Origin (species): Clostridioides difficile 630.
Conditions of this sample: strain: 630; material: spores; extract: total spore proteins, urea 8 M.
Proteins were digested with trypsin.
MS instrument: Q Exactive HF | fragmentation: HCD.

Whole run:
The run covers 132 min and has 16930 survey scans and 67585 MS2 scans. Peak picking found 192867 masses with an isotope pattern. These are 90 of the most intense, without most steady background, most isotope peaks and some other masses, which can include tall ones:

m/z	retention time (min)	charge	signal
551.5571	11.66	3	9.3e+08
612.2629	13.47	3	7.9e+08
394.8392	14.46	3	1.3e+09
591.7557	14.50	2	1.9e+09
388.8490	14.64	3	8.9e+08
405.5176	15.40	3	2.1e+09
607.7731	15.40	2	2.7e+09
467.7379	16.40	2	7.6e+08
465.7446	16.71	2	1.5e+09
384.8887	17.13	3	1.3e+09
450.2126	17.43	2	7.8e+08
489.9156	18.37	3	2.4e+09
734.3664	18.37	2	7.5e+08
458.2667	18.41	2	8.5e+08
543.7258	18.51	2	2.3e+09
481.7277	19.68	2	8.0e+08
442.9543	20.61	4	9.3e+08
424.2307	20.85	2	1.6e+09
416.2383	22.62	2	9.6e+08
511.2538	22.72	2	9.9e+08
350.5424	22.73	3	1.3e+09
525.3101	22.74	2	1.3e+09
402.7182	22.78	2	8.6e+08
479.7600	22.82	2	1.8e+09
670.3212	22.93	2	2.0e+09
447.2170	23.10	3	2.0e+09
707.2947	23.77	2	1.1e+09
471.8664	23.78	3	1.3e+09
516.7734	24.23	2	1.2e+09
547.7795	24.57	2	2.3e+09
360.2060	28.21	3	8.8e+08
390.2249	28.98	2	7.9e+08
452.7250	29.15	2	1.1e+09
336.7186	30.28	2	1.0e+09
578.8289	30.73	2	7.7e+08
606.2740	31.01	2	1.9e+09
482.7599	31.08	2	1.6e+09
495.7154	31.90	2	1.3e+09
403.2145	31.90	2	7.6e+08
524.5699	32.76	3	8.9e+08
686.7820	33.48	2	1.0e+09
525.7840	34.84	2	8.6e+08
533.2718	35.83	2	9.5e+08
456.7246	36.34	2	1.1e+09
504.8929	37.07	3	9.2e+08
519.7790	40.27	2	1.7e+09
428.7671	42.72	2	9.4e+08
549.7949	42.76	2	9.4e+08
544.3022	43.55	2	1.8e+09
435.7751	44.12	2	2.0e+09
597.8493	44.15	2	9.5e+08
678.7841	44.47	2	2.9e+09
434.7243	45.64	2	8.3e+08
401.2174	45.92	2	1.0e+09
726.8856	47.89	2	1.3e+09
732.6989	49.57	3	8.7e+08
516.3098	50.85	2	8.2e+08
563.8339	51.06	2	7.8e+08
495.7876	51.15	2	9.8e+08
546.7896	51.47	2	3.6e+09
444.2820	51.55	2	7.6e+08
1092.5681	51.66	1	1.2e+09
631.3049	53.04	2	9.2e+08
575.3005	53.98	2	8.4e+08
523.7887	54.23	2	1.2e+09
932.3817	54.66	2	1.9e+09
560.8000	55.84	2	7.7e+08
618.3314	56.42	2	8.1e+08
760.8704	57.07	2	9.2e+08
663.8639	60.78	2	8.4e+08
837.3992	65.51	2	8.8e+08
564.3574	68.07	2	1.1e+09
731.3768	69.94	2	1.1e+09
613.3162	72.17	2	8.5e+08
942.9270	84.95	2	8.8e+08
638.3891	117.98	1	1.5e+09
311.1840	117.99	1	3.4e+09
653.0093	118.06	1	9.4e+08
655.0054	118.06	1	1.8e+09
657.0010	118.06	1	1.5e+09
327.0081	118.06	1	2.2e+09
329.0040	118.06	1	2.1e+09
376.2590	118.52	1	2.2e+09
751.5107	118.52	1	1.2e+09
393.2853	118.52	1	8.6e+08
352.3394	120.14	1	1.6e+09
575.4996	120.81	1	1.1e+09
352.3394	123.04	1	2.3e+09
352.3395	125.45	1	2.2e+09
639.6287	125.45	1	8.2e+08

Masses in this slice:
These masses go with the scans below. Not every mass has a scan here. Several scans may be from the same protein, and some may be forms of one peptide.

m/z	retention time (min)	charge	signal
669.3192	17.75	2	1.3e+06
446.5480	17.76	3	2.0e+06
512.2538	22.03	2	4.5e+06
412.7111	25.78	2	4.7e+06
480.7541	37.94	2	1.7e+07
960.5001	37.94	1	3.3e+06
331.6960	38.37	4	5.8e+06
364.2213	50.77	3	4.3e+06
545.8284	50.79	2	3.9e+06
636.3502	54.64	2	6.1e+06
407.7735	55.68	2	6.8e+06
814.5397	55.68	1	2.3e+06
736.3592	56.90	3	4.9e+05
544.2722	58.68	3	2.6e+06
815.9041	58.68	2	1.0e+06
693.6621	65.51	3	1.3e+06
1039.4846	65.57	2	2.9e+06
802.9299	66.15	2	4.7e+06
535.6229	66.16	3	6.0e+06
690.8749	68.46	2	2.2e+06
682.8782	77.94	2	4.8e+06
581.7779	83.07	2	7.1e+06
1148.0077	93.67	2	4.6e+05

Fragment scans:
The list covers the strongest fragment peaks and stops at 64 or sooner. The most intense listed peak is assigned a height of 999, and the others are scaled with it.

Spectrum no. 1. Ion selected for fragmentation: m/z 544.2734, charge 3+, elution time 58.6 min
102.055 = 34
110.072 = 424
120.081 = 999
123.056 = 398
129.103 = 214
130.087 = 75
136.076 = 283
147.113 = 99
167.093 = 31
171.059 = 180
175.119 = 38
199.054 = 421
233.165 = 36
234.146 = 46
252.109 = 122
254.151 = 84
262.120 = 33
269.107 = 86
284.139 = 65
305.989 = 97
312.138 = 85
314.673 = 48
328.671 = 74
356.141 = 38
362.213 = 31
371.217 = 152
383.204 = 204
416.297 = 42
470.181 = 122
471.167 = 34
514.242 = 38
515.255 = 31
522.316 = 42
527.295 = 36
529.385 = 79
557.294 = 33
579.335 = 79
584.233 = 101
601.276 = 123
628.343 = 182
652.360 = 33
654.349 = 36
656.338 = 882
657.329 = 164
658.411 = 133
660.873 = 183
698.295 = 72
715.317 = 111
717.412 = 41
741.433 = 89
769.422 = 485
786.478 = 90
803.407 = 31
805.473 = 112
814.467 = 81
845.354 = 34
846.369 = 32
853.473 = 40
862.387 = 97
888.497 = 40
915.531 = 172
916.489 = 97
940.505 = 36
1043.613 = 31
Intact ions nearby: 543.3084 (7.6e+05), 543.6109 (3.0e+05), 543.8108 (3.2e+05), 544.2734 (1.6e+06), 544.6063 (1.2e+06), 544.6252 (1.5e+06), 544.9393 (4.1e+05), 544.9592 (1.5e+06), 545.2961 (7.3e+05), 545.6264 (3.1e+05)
Peak identities: {"imm. E": 102.055, "imm. H": 110.072, "imm. F": 120.081, "int(HN)": 252.109, "int(FN)": 262.120, "int(MH)": 269.107, "b5++": 328.671, "int(SMH)": 356.141, "y3+": 383.204, "int(NSMH)": 470.181, "y4+": 514.242, "b4+": 527.295, "y5+": 601.276, "a5+": 628.343, "b5+": 656.338, "y6-NH3+": 698.295, "y6+": 715.317, "b6+": 769.422, "y7-NH3+": 845.354, "y7+": 862.387, "a7+": 888.497, "b7+": 916.489}
Top candidate: IQREEIFNSMHNL
Confidence: secure, 99%
From: UPF0237 protein CD630_26270 (CD630_26270, Q182W2)

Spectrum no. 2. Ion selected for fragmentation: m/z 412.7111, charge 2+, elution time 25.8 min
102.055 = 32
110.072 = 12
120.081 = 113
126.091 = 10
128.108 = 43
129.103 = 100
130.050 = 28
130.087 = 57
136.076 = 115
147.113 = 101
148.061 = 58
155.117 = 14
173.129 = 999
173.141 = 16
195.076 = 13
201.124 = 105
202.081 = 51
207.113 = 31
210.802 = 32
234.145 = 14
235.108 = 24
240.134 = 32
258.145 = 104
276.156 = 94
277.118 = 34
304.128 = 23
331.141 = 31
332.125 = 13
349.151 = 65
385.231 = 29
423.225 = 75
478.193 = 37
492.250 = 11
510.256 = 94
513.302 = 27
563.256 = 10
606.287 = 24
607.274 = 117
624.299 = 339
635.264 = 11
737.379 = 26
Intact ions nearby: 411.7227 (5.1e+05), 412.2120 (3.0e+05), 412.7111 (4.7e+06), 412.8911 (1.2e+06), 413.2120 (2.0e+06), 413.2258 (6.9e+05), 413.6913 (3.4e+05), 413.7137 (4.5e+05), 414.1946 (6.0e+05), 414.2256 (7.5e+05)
Peak identities: {"imm. E": 102.055, "imm. F": 120.081, "y1-H2O+": 129.103, "y1-NH3+": 130.087, "y1+": 147.113, "a2+": 173.129, "b2+": 201.124, "int(NS)": 202.081, "int(SF-CO)": 207.113, "int(SF)": 235.108, "y2-H2O+": 258.145, "y2+": 276.156, "int(FE)": 277.118, "int(NSF-H2O)": 331.141, "int(NSF)": 349.151, "y3+": 423.225, "int(NSFE)": 478.193, "y4-H2O+": 492.250, "y4+": 510.256, "y5-H2O+": 606.287, "y5-NH3+": 607.274, "y5+": 624.299, "y6+": 737.379}
Top candidate: SLNSFEK
Confidence: secure, 99%
From: UPF0237 protein CD630_26270 (CD630_26270, Q182W2)

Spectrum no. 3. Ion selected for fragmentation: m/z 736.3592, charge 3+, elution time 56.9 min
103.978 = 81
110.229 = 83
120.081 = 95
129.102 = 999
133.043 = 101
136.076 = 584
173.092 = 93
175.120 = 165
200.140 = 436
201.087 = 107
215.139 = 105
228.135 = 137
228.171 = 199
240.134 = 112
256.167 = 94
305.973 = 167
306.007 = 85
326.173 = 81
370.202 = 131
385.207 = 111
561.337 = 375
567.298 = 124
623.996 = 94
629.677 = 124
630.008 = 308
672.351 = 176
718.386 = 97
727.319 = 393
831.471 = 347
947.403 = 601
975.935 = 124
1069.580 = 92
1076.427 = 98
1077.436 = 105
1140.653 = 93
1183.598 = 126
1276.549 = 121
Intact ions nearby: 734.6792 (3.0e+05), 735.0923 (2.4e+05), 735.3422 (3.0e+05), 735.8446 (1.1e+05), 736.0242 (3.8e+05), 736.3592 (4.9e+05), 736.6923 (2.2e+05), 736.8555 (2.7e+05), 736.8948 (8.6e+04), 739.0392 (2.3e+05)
Peak identities: {"imm. C(cam)": 133.043, "imm. Y": 136.076, "y1+": 175.120, "y4+": 567.298, "b7+": 718.386, "y5+": 727.319, "b8+": 831.471, "y7+": 947.403, "y8+": 1076.427, "y8+ isotope": 1077.436, "y10+": 1276.549}
Top candidate: KIAYNAGLVEAEGYC(cam)QYTR picked at isotope +1
Confidence: probable, 90%
From: Metal-binding protein (CD630_35930, Q181J4)

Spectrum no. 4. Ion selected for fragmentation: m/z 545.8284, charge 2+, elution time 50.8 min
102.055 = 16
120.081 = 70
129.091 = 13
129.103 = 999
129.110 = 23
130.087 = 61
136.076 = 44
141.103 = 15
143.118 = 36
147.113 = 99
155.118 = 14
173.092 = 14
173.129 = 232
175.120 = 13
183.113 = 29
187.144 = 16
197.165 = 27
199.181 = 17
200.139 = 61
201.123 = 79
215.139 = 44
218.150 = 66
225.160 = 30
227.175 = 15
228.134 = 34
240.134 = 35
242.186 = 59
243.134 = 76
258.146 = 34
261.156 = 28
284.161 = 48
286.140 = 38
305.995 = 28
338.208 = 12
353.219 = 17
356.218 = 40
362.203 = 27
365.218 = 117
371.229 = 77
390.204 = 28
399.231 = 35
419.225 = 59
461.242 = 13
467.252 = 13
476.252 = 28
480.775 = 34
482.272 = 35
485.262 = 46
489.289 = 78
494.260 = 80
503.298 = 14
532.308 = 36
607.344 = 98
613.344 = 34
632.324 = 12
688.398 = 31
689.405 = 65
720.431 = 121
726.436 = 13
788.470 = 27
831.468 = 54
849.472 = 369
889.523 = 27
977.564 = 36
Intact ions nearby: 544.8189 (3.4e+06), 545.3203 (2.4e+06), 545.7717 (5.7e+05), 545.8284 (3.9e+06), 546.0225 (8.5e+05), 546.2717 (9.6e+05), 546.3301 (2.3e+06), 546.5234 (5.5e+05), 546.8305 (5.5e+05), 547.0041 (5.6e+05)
Peak identities: {"imm. E": 102.055, "imm. F": 120.081, "y1-H2O+": 129.103, "y1-NH3+": 130.087, "y1+": 147.113, "y2-H2O+": 200.139, "y2-NH3+": 201.123, "y2+": 218.150, "b2-NH3+": 225.160, "b2+": 242.186, "int(EII-H2O)": 338.208, "b3-H2O+": 353.219, "int(EII)": 356.218, "y3+": 365.218, "b3+": 371.229, "int(IEF)": 390.204, "int(IEFA)": 461.242, "y4-H2O+": 476.252, "y8-NH3++": 480.775, "int(EIIE)": 485.262, "y8++": 489.289, "y4+": 494.260, "y5+": 607.344, "y6+": 720.431, "b6+": 726.436, "y7-H2O+": 831.468, "y7+": 849.472, "y8+": 977.564}
Top candidate: LKEIIEFAK
Confidence: secure, 99%
From: Metal-binding protein (CD630_35930, Q181J4)

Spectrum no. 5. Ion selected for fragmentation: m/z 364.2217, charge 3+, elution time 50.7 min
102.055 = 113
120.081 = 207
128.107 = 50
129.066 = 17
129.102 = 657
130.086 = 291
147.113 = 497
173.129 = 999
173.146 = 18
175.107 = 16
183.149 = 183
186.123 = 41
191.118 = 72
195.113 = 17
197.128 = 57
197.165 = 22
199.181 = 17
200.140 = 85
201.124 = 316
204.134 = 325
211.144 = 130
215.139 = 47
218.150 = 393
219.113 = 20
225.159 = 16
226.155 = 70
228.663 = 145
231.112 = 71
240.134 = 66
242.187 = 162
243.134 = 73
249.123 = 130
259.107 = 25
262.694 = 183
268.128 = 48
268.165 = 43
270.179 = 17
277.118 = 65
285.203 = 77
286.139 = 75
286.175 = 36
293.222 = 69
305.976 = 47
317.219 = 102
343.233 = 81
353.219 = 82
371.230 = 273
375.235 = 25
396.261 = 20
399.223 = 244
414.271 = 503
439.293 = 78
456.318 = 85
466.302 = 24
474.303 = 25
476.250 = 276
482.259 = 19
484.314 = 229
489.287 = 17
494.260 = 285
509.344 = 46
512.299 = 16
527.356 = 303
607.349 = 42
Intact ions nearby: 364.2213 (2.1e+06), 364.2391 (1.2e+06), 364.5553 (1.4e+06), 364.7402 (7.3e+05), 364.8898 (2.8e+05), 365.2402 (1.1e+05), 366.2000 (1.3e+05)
Same neutral mass as scan 4, at another charge and at about the same time. The peaks in common include scan 4's b2+, b3+, y1+, y2+, y4+, y5+ and y8++.
Peak identities: {"imm. E": 102.055, "imm. F": 120.081, "y1-H2O+": 129.102, "y1-NH3+": 130.086, "y1+": 147.113, "y2-H2O+": 200.140, "y2-NH3+": 201.124, "y2+": 218.150, "b2-NH3+": 225.159, "b2+": 242.187, "a3+": 343.233, "b3-H2O+": 353.219, "b3+": 371.230, "a4+": 456.318, "b4-H2O+": 466.302, "y4-H2O+": 476.250, "b4+": 484.314, "y8++": 489.287, "y4+": 494.260, "y5+": 607.349}
Top candidate: LKEIIEFAK
Confidence: secure, 99%
From: Metal-binding protein (CD630_35930, Q181J4)

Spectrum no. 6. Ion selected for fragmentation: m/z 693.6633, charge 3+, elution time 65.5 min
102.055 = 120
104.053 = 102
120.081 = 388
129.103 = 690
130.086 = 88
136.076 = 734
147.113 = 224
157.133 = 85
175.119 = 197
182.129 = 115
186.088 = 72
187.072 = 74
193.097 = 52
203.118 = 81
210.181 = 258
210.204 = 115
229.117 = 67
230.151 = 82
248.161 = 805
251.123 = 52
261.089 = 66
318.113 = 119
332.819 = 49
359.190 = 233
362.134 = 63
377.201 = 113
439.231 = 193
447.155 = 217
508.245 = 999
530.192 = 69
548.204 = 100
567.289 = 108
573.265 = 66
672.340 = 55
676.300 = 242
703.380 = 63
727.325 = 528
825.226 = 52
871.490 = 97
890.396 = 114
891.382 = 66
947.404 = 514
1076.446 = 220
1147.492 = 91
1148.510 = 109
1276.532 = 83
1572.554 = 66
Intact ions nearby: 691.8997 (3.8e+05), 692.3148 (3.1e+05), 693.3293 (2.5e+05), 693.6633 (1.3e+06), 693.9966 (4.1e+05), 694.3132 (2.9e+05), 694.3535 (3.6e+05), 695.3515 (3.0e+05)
Peak identities: {"imm. E": 102.055, "imm. Y": 136.076, "a2+": 157.133, "y1+": 175.119, "y3+": 439.231, "y4+": 567.289, "b6-NH3+": 573.265, "b7+": 703.380, "y5+": 727.325, "y6+": 890.396, "y7+": 947.404, "y8+": 1076.446, "y9+": 1147.492, "y10+": 1276.532}
Top candidate: IAYNAGLVEAEGYC(cam)QYTR picked at isotope +1
Confidence: secure, 99%
From: Metal-binding protein (CD630_35930, Q181J4)

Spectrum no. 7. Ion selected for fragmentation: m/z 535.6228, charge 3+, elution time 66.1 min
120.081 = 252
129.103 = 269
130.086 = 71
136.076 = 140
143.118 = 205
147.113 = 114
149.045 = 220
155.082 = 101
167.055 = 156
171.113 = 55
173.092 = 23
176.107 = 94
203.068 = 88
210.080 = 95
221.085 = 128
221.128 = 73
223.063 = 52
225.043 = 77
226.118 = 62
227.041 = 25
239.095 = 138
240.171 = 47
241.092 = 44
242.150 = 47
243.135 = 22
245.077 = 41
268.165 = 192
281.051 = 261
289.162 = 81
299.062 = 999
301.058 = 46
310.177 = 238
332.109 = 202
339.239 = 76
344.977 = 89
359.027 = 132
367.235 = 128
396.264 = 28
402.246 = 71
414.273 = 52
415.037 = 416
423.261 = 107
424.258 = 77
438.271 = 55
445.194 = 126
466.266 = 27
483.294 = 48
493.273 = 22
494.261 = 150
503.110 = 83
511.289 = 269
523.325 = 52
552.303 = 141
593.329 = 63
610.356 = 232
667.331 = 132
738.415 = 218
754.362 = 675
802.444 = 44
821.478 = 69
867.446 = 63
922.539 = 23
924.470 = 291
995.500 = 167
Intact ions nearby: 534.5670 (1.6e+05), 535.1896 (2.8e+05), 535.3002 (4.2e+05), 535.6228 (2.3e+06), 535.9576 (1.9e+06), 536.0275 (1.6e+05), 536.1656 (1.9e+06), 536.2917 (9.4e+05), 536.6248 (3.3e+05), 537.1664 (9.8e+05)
Peak identities: {"y1-H2O+": 129.103, "y1-NH3+": 130.086, "imm. Y": 136.076, "y1+": 147.113, "b2-H2O+": 226.118, "int(AGI)": 242.150, "int(PGI)": 268.165, "y2+": 310.177, "int(SDE)": 332.109, "int(PGIV)": 367.235, "int(KPGI)": 396.264, "y3+": 423.261, "int(PGIVA)": 438.271, "int(ISDE)": 445.194, "a5+": 483.294, "b5-H2O+": 493.273, "b5-NH3+": 494.261, "b5+": 511.289, "y4+": 552.303, "b6-NH3+": 593.329, "b6+": 610.356, "y5+": 667.331, "b8+": 738.415, "y6+": 754.362, "y7+": 867.446, "y8+": 924.470, "y9+": 995.500}
Top candidate: DKPGIVAGISDELYK
Confidence: secure, 99%
From: UPF0237 protein CD630_26270 (CD630_26270, Q182W2)

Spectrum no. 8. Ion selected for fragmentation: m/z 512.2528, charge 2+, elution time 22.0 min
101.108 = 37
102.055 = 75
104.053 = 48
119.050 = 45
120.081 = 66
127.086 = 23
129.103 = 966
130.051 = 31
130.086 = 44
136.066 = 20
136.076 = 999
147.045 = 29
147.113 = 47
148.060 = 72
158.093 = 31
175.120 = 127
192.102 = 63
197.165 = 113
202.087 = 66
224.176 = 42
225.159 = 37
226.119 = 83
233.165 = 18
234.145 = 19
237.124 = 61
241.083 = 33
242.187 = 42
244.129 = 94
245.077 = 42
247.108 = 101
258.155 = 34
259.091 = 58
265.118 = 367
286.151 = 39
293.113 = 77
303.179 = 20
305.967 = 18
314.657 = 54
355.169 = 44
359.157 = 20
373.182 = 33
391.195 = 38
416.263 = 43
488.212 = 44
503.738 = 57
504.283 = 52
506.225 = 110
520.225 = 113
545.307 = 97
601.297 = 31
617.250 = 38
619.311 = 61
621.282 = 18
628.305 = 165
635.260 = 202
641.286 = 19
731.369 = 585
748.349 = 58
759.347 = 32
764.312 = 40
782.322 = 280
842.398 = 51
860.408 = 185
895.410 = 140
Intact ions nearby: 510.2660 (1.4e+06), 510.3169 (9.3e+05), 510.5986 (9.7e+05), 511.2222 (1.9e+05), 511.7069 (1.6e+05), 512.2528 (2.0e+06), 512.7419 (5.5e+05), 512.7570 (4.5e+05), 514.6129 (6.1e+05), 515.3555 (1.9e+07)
Peak identities: {"a1+": 101.108, "imm. E": 102.055, "imm. F": 120.081, "y1-H2O+": 130.051, "y1+": 148.060, "b2-H2O+": 224.176, "b2-NH3+": 225.159, "b2+": 242.187, "b4-NH3++": 244.129, "y2-H2O+": 259.091, "int(DKD)": 359.157, "p-NH3++": 503.738, "b4+": 504.283, "int(FDKD)": 506.225, "y4+": 520.225, "y5-H2O+": 617.250, "y5+": 635.260, "y6-H2O+": 764.312, "y6+": 782.322, "y7+": 895.410}
Top candidate: KLFDKDEE
Confidence: secure, 98%
From: Metal-binding protein (CD630_35930, Q181J4)

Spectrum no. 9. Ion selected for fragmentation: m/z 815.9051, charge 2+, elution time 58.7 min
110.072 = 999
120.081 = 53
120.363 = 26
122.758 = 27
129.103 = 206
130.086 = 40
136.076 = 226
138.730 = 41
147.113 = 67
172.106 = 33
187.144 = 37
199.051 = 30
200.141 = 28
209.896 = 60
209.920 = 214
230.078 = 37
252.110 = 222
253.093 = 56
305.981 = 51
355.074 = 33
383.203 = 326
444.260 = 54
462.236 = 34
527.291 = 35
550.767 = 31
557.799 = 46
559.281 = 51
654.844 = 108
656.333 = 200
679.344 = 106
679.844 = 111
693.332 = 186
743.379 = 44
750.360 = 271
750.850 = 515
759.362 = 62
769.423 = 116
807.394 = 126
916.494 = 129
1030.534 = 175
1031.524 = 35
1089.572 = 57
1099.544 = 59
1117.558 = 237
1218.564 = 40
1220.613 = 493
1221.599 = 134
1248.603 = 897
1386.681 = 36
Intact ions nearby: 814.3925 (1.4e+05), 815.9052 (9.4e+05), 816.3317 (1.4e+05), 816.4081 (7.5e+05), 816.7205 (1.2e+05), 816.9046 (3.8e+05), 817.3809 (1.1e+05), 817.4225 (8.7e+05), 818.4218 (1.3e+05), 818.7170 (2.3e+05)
The same neutral mass as scan 1, in a different charge state and at about the same time. Recurring here: that scan's b4+, b5+, b6+, b7+ and y3+.
Peak identities: {"imm. H": 110.072, "imm. F": 120.081, "int(HN)": 252.110, "y3+": 383.203, "int(IFNS)": 462.236, "b4+": 527.291, "b9-NH3++": 550.767, "b9++": 559.281, "b5+": 656.333, "b11++": 693.332, "b12++": 750.360, "y12-NH3++": 750.850, "y12++": 759.362, "b6+": 769.423, "p-NH3++": 807.394, "b7+": 916.494, "b8+": 1030.534, "a9+": 1089.572, "b9-H2O+": 1099.544, "b9+": 1117.558, "a10+": 1220.613, "b10+": 1248.603}
Top candidate: IQREEIFNSMHNL
Confidence: secure, 99%
From: UPF0237 protein CD630_26270 (CD630_26270, Q182W2)

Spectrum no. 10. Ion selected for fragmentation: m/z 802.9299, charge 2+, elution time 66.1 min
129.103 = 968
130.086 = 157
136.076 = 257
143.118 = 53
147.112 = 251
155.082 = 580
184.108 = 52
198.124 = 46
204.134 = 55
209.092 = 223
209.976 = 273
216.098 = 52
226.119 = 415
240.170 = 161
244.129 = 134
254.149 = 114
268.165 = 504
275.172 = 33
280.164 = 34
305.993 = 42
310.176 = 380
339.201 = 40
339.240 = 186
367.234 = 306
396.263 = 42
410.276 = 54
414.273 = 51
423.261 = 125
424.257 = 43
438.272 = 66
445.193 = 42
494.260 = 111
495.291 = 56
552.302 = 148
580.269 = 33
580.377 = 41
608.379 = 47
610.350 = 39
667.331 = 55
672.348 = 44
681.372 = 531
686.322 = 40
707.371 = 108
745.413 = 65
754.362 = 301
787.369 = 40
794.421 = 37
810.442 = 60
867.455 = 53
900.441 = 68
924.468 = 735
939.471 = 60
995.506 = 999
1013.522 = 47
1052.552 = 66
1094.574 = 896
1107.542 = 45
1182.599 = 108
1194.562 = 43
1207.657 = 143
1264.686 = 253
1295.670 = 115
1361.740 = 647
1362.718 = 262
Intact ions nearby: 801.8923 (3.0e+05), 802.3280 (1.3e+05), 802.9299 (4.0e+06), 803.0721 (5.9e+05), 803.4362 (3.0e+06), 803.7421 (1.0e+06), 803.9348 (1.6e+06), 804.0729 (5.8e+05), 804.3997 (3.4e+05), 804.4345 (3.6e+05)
The same neutral mass as scan 7, at another charge and at about the same time. Recurring here: scan 7's y2+, y3+, y4+, y5+, y6+, y7+, y8+ and y9+.
Peak identities: {"y1-H2O+": 129.103, "y1-NH3+": 130.086, "imm. Y": 136.076, "y1+": 147.112, "int(PG)": 155.082, "b2-H2O+": 226.119, "b2+": 244.129, "int(PGI)": 268.165, "y2+": 310.176, "int(PGIV)": 367.234, "int(KPGI)": 396.263, "y3+": 423.261, "int(PGIVA)": 438.272, "int(ISDE)": 445.193, "b5-NH3+": 494.260, "int(PGIVAG)": 495.291, "y4+": 552.302, "b6+": 610.350, "y5+": 667.331, "y13++": 681.372, "y14++": 745.413, "y6+": 754.362, "p-NH3++": 794.421, "y7+": 867.455, "y8+": 924.468, "y9+": 995.506, "y10+": 1094.574, "b12+": 1182.599, "y11+": 1207.657, "y12+": 1264.686, "y13+": 1361.740}
Top candidate: DKPGIVAGISDELYK
Confidence: secure, 99%
From: UPF0237 protein CD630_26270 (CD630_26270, Q182W2)

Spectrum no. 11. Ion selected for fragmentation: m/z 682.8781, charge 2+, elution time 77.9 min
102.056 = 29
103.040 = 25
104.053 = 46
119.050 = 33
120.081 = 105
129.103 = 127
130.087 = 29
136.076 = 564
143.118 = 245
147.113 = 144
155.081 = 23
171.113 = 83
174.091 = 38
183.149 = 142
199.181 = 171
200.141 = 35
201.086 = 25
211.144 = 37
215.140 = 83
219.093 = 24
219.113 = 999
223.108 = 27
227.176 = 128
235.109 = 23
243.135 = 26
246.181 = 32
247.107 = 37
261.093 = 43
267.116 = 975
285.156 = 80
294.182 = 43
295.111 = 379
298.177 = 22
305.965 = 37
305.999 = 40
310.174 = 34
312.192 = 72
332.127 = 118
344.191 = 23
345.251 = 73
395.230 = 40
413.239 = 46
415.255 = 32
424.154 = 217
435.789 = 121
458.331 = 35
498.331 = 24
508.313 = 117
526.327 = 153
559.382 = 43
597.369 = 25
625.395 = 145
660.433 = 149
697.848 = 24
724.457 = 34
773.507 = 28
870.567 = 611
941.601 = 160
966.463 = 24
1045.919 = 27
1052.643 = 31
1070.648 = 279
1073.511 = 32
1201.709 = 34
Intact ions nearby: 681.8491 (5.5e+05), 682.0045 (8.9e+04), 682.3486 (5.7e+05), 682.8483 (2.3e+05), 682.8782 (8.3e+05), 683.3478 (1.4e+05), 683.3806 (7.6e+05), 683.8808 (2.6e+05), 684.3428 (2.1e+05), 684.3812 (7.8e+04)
Peak identities: {"imm. E": 102.056, "imm. M": 104.053, "y1-H2O+": 129.103, "y1-NH3+": 130.087, "imm. Y": 136.076, "y1+": 147.113, "int(PI-CO)": 183.149, "int(EA)": 201.086, "int(PI)": 211.144, "int(IT)": 215.140, "y2+": 246.181, "int(ME)": 261.093, "a2+": 267.116, "int(PIT-H2O)": 294.182, "b2+": 295.111, "int(PIT)": 312.192, "int(MEA)": 332.127, "y3+": 345.251, "int(PITT)": 413.239, "int(TTLV)": 415.255, "b3+": 424.154, "y8++": 435.789, "y4+": 458.331, "int(PITTL)": 526.327, "y5+": 559.382, "int(PITTLV)": 625.395, "y6+": 660.433, "y7+": 773.507, "y8+": 870.567, "y9+": 941.601, "y10-H2O+": 1052.643, "y10+": 1070.648}
Top candidate: YMEAPITTLVVK
Confidence: secure, 99%
From: Metal-binding protein (CD630_35930, Q181J4)

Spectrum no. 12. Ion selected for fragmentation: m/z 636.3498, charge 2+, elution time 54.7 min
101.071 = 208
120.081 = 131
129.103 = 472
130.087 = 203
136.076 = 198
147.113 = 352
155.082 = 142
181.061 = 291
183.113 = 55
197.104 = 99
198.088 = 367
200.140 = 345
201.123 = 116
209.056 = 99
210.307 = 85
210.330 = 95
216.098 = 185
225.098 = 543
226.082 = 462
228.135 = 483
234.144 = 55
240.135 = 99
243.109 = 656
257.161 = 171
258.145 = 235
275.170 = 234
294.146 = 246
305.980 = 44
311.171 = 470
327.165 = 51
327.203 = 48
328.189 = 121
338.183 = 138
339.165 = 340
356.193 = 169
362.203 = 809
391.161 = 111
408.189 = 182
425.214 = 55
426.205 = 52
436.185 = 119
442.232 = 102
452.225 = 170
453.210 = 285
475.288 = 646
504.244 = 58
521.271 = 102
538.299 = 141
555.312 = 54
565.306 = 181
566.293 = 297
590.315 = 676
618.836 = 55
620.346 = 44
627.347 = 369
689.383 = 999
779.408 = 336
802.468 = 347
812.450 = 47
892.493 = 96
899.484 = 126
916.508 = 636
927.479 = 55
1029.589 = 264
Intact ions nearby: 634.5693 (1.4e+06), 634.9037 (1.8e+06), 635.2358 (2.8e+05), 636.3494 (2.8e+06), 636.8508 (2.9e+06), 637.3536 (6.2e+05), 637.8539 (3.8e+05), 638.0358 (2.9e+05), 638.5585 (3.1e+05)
Peak identities: {"a1+": 101.071, "y1-H2O+": 129.103, "y1-NH3+": 130.087, "y1+": 147.113, "int(IS-H2O)": 183.113, "int(SQ-H2O)": 198.088, "int(NI-CO)": 200.140, "int(IS)": 201.123, "int(SQ)": 216.098, "b2-H2O+": 225.098, "b2-NH3+": 226.082, "int(NI)": 228.135, "b2+": 243.109, "y2-H2O+": 257.161, "y2-NH3+": 258.145, "y2+": 275.170, "int(NIV)": 327.203, "int(IVD)": 328.189, "b3-H2O+": 338.183, "b3-NH3+": 339.165, "b3+": 356.193, "y3+": 362.203, "int(NIVD)": 442.232, "b4-H2O+": 452.225, "b4-NH3+": 453.210, "y4+": 475.288, "b5-H2O+": 565.306, "b5-NH3+": 566.293, "y5+": 590.315, "p-H2O++": 627.347, "y6+": 689.383, "b7-H2O+": 779.408, "y7+": 802.468, "b8-H2O+": 892.493, "y8-NH3+": 899.484, "y8+": 916.508, "y9+": 1029.589}
Top candidate: QNINIVDISQK
Confidence: secure, 99%
From: UPF0237 protein CD630_26270 (CD630_26270, Q182W2)

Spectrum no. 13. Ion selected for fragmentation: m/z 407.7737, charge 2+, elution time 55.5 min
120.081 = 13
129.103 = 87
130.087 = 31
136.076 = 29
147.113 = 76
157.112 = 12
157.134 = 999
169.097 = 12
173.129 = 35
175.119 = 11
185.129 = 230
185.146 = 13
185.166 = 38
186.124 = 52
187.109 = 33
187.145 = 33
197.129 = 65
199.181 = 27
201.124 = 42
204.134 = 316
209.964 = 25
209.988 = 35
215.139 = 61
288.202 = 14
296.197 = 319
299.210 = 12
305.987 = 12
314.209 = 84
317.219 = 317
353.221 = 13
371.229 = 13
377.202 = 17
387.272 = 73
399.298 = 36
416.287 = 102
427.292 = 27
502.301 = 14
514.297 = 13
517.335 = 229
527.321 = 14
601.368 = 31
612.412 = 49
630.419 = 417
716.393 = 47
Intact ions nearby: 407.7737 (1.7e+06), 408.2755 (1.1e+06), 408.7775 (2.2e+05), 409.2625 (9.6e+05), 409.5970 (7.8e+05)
Peak identities: {"y1-H2O+": 129.103, "y1-NH3+": 130.087, "y1+": 147.113, "a2+": 157.134, "int(TV-CO)": 173.129, "b2+": 185.129, "y2-H2O+": 186.124, "y2-NH3+": 187.109, "int(LT-CO)": 187.145, "int(LT-H2O)": 197.129, "int(TV)": 201.124, "y2+": 204.134, "int(LT)": 215.139, "int(LTV-H2O)": 296.197, "y3-H2O+": 299.210, "int(LTV)": 314.209, "y3+": 317.219, "int(TVIG)": 371.229, "y4+": 416.287, "int(ILTV)": 427.292, "y5+": 517.335, "y6-H2O+": 612.412, "y6+": 630.419}
Top candidate: AILTVIGK
Confidence: secure, 98%
From: UPF0237 protein CD630_26270 (CD630_26270, Q182W2)
Probably mixed in: VDVDLRV (2+), giving y3+ 387.272, y4+ 502.301, y5+ 601.368, y6+ 716.393

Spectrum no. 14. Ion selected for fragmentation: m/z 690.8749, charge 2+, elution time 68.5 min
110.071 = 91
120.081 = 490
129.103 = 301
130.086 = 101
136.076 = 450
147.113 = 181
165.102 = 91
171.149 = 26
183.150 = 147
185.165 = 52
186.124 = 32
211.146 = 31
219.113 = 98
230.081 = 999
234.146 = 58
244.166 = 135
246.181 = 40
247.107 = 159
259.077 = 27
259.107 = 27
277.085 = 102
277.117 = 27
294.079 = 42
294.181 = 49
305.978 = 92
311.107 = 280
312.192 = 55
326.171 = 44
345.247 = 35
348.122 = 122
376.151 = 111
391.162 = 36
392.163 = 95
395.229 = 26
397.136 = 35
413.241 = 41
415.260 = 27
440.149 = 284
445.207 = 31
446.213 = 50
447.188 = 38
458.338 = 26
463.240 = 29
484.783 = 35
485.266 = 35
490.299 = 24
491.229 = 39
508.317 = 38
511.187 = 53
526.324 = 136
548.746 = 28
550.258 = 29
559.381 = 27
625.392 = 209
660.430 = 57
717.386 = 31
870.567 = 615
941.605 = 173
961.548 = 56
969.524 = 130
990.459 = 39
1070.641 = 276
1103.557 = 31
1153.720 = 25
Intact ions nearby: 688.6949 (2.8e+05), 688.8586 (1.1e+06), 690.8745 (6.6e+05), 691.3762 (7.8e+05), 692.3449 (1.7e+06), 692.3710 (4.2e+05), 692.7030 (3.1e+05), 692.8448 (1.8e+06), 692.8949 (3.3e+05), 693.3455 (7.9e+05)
Against scan 11, the neutral mass is about 15.99 Da heavier. Recurring here: that scan's y2+, y3+, y4+, y5+, y6+, y8+, y9+ and y10+. Shifted by that mass: scan 11's b2+ to 311.107, b3+ to 440.149.
Peak identities: {"y1-H2O+": 129.103, "y1-NH3+": 130.086, "imm. Y": 136.076, "y1+": 147.113, "y2+": 246.181, "b2-CH4SO+": 247.107, "int(PIT-H2O)": 294.181, "b2+": 311.107, "int(PIT)": 312.192, "y3+": 345.247, "int(M(ox)EA)": 348.122, "b3-CH4SO+": 376.151, "int(PITT)": 413.241, "b3+": 440.149, "b4-CH4SO+": 447.188, "y4+": 458.338, "b4+": 511.187, "int(PITTL)": 526.324, "y5+": 559.381, "int(PITTLV)": 625.392, "y6+": 660.430, "y8+": 870.567, "y9+": 941.605, "y10+": 1070.641}
Top candidate: YM(ox)EAPITTLVVK
Confidence: secure, 99%
From: Metal-binding protein (CD630_35930, Q181J4)

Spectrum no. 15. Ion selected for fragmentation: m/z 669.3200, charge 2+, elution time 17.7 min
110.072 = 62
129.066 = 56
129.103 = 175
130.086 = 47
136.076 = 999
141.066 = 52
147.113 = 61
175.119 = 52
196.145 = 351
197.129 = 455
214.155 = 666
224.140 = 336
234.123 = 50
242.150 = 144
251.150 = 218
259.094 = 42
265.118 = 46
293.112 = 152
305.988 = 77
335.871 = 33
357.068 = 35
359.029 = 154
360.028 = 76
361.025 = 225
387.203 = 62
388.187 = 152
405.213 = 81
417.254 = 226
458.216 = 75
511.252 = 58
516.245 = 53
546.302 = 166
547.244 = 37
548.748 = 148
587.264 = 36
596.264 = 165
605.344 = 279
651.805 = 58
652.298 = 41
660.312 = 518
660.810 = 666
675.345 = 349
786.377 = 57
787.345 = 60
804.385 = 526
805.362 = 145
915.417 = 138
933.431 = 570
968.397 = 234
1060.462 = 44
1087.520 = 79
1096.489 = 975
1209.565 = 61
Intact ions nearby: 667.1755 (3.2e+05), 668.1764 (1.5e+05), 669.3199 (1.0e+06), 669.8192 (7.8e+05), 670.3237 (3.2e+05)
Peak identities: {"y1-H2O+": 129.103, "y1-NH3+": 130.086, "imm. Y": 136.076, "y1+": 147.113, "a2+": 214.155, "b2-H2O+": 224.140, "b2+": 242.150, "int(EE)": 259.094, "int(YE-CO)": 265.118, "int(YE)": 293.112, "b3-H2O+": 387.203, "b3-NH3+": 388.187, "b3+": 405.213, "y3+": 417.254, "y7-H2O++": 458.216, "b4-H2O+": 516.245, "y4+": 546.302, "y8++": 548.748, "b9-H2O++": 587.264, "b9++": 596.264, "p-H2O++": 660.312, "p-NH3++": 660.810, "y5+": 675.345, "y6-H2O+": 786.377, "y6-NH3+": 787.345, "y6+": 804.385, "y7-H2O+": 915.417, "y7+": 933.431, "y8+": 1096.489, "y9+": 1209.565}
Top candidate: QLYEEEENRK
Confidence: secure, 99%
From: Metal-binding protein (CD630_35930, Q181J4)

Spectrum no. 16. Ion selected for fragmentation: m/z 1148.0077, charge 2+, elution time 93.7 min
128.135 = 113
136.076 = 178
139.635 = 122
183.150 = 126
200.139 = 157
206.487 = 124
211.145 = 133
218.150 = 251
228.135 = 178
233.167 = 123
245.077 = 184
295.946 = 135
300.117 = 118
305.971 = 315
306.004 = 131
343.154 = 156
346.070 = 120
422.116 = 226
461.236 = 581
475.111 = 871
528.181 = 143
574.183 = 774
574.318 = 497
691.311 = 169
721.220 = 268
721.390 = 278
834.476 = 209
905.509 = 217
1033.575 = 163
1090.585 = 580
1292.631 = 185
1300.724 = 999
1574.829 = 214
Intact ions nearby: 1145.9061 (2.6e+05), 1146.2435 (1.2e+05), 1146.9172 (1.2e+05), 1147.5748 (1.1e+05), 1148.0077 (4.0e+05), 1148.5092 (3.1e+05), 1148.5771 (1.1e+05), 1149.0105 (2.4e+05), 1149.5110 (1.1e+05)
Peak identities: {"int(PI-CO)": 183.150, "y2-H2O+": 200.139, "int(PI)": 211.145, "y2+": 218.150, "int(LN)": 228.135, "int(DE)": 245.077, "b3+": 346.070, "int(M(ox)C(cam)N)": 422.116, "y4+": 461.236, "b4+": 475.111, "b5+": 574.183, "y5+": 574.318, "b6+": 721.220, "y6+": 721.390, "y7+": 834.476, "y8+": 905.509, "y9+": 1033.575, "y10+": 1090.585, "y12+": 1300.724, "y14+": 1574.829}
Top candidate: C(pyrocam)SDEVM(ox)C(cam)NPIGQALFLNEAK
Confidence: favoured, 70%
Next best: anything else, outside chance, 30%
From: Metal-binding protein (CD630_35930, Q181J4), if the peptide is right

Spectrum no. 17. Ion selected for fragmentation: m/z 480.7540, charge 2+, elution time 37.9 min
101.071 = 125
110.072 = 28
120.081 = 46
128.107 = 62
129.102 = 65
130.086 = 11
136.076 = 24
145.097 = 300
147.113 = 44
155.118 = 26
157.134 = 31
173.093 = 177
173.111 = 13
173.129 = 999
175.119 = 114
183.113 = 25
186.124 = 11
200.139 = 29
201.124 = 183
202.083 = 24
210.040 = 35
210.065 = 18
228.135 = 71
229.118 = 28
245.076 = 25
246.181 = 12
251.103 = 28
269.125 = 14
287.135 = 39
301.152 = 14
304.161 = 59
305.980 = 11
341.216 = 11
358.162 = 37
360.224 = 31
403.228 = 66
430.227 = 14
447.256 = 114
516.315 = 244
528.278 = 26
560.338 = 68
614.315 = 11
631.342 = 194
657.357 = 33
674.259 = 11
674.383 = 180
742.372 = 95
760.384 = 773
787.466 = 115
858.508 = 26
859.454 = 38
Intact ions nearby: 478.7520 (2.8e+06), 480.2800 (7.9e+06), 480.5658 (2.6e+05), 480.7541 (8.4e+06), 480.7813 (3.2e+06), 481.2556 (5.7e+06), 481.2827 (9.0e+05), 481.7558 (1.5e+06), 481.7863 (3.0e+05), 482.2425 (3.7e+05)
Peak identities: {"a2+": 173.129, "y1+": 175.119, "b2-H2O+": 183.113, "b2+": 201.124, "int(VE)": 229.118, "int(ED)": 245.076, "y2-NH3+": 287.135, "y2+": 304.161, "int(EDL)": 358.162, "y3+": 403.228, "y7++": 430.227, "y4+": 516.315, "y5-NH3+": 614.315, "y5+": 631.342, "y6-H2O+": 742.372, "y6+": 760.384, "y7+": 859.454}
Top candidate: TVEDLVER
Confidence: secure, 99%
From: UPF0237 protein CD630_26270 (CD630_26270, Q182W2)
Probably mixed in: TAINISNVK (2+), giving y1+ 147.113, b2+ 173.093, y2+ 246.181, y3+ 360.224, y4+ 447.256, y5+ 560.338, y6+ 674.383, y7+ 787.466, y8+ 858.508

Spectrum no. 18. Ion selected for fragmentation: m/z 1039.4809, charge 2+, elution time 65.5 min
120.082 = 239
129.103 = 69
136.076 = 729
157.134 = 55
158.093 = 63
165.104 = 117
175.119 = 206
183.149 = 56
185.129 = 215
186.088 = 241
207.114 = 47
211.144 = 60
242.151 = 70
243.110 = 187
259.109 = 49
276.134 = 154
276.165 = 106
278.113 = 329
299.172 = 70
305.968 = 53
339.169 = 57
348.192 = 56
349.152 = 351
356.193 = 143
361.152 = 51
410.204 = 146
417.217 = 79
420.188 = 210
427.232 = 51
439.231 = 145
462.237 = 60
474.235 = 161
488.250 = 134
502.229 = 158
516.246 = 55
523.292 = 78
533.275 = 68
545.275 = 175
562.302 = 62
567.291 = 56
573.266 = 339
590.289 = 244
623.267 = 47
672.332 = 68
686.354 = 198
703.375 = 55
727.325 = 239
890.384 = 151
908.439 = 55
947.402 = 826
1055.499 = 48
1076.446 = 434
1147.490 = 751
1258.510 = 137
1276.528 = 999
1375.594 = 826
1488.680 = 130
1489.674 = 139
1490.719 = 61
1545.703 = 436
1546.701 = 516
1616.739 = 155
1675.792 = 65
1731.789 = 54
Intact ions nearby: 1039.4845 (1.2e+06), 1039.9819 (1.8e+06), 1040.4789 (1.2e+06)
Peak identities: {"imm. Y": 136.076, "a2+": 157.134, "y1-NH3+": 158.093, "y1+": 175.119, "b2+": 185.129, "int(NA)": 186.088, "int(AGL)": 242.151, "int(NAG)": 243.110, "y2+": 276.165, "int(YN)": 278.113, "b3+": 348.192, "int(AYN)": 349.152, "int(NAGL)": 356.193, "int(AYNA)": 420.188, "y3+": 439.231, "b4+": 462.237, "b5-NH3+": 516.246, "b5+": 533.275, "a6+": 562.302, "y4+": 567.291, "b6-NH3+": 573.266, "b6+": 590.289, "b7-NH3+": 686.354, "b7+": 703.375, "y5+": 727.325, "y6+": 890.384, "y7+": 947.402, "y8+": 1076.446, "y9+": 1147.490, "y10-H2O+": 1258.510, "y10+": 1276.528, "y11+": 1375.594, "y12+": 1488.680, "y12+ isotope": 1489.674, "y13+": 1545.703, "y13+ isotope": 1546.701, "y14+": 1616.739}
Top candidate: IAYNAGLVEAEGYC(cam)QYTR
Confidence: secure, 99%
From: Metal-binding protein (CD630_35930, Q181J4)

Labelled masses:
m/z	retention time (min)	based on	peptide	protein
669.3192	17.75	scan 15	QLYEEEENRK	Metal-binding protein (Q181J4)
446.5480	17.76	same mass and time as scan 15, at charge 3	QLYEEEENRK	Metal-binding protein (Q181J4)
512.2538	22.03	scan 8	KLFDKDEE	Metal-binding protein (Q181J4)
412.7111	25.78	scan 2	SLNSFEK	UPF0237 protein CD630_26270 (Q182W2)
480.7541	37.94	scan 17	TVEDLVER	UPF0237 protein CD630_26270 (Q182W2)
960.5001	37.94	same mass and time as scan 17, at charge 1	TVEDLVER	UPF0237 protein CD630_26270 (Q182W2)
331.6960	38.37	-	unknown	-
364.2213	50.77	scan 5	LKEIIEFAK	Metal-binding protein (Q181J4)
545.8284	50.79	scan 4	LKEIIEFAK	Metal-binding protein (Q181J4)
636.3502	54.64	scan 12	QNINIVDISQK	UPF0237 protein CD630_26270 (Q182W2)
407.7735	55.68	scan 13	AILTVIGK	UPF0237 protein CD630_26270 (Q182W2)
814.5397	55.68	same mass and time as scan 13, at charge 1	AILTVIGK	UPF0237 protein CD630_26270 (Q182W2)
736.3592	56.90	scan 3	KIAYNAGLVEAEGYC(cam)QYTR picked at isotope +1	Metal-binding protein (Q181J4)
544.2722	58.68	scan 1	IQREEIFNSMHNL	UPF0237 protein CD630_26270 (Q182W2)
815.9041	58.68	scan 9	IQREEIFNSMHNL	UPF0237 protein CD630_26270 (Q182W2)
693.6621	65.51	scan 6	IAYNAGLVEAEGYC(cam)QYTR picked at isotope +1	Metal-binding protein (Q181J4)
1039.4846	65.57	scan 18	IAYNAGLVEAEGYC(cam)QYTR	Metal-binding protein (Q181J4)
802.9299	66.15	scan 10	DKPGIVAGISDELYK	UPF0237 protein CD630_26270 (Q182W2)
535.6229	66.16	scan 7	DKPGIVAGISDELYK	UPF0237 protein CD630_26270 (Q182W2)
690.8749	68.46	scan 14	YM(ox)EAPITTLVVK	Metal-binding protein (Q181J4)
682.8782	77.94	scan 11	YMEAPITTLVVK	Metal-binding protein (Q181J4)
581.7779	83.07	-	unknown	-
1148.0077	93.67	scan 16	C(pyrocam)SDEVM(ox)C(cam)NPIGQALFLNEAK (uncertain)	Metal-binding protein (Q181J4), if the peptide is right

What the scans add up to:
- Scans 1, 2, 7, 9, 10, 12, 13 and 17: 6 peptides of UPF0237 protein CD630_26270 (CD630_26270, Q182W2). These scans cover residues 3-36, 53-67 and 77-89 of its 89 residues.
- Scans 3, 4, 5, 6, 8, 11, 14, 15 and 18: 6 peptides of Metal-binding protein (CD630_35930, Q181J4). These scans cover residues 21-57, 155-166 and 188-195 of its 195 residues. Scan 16 may belong here too.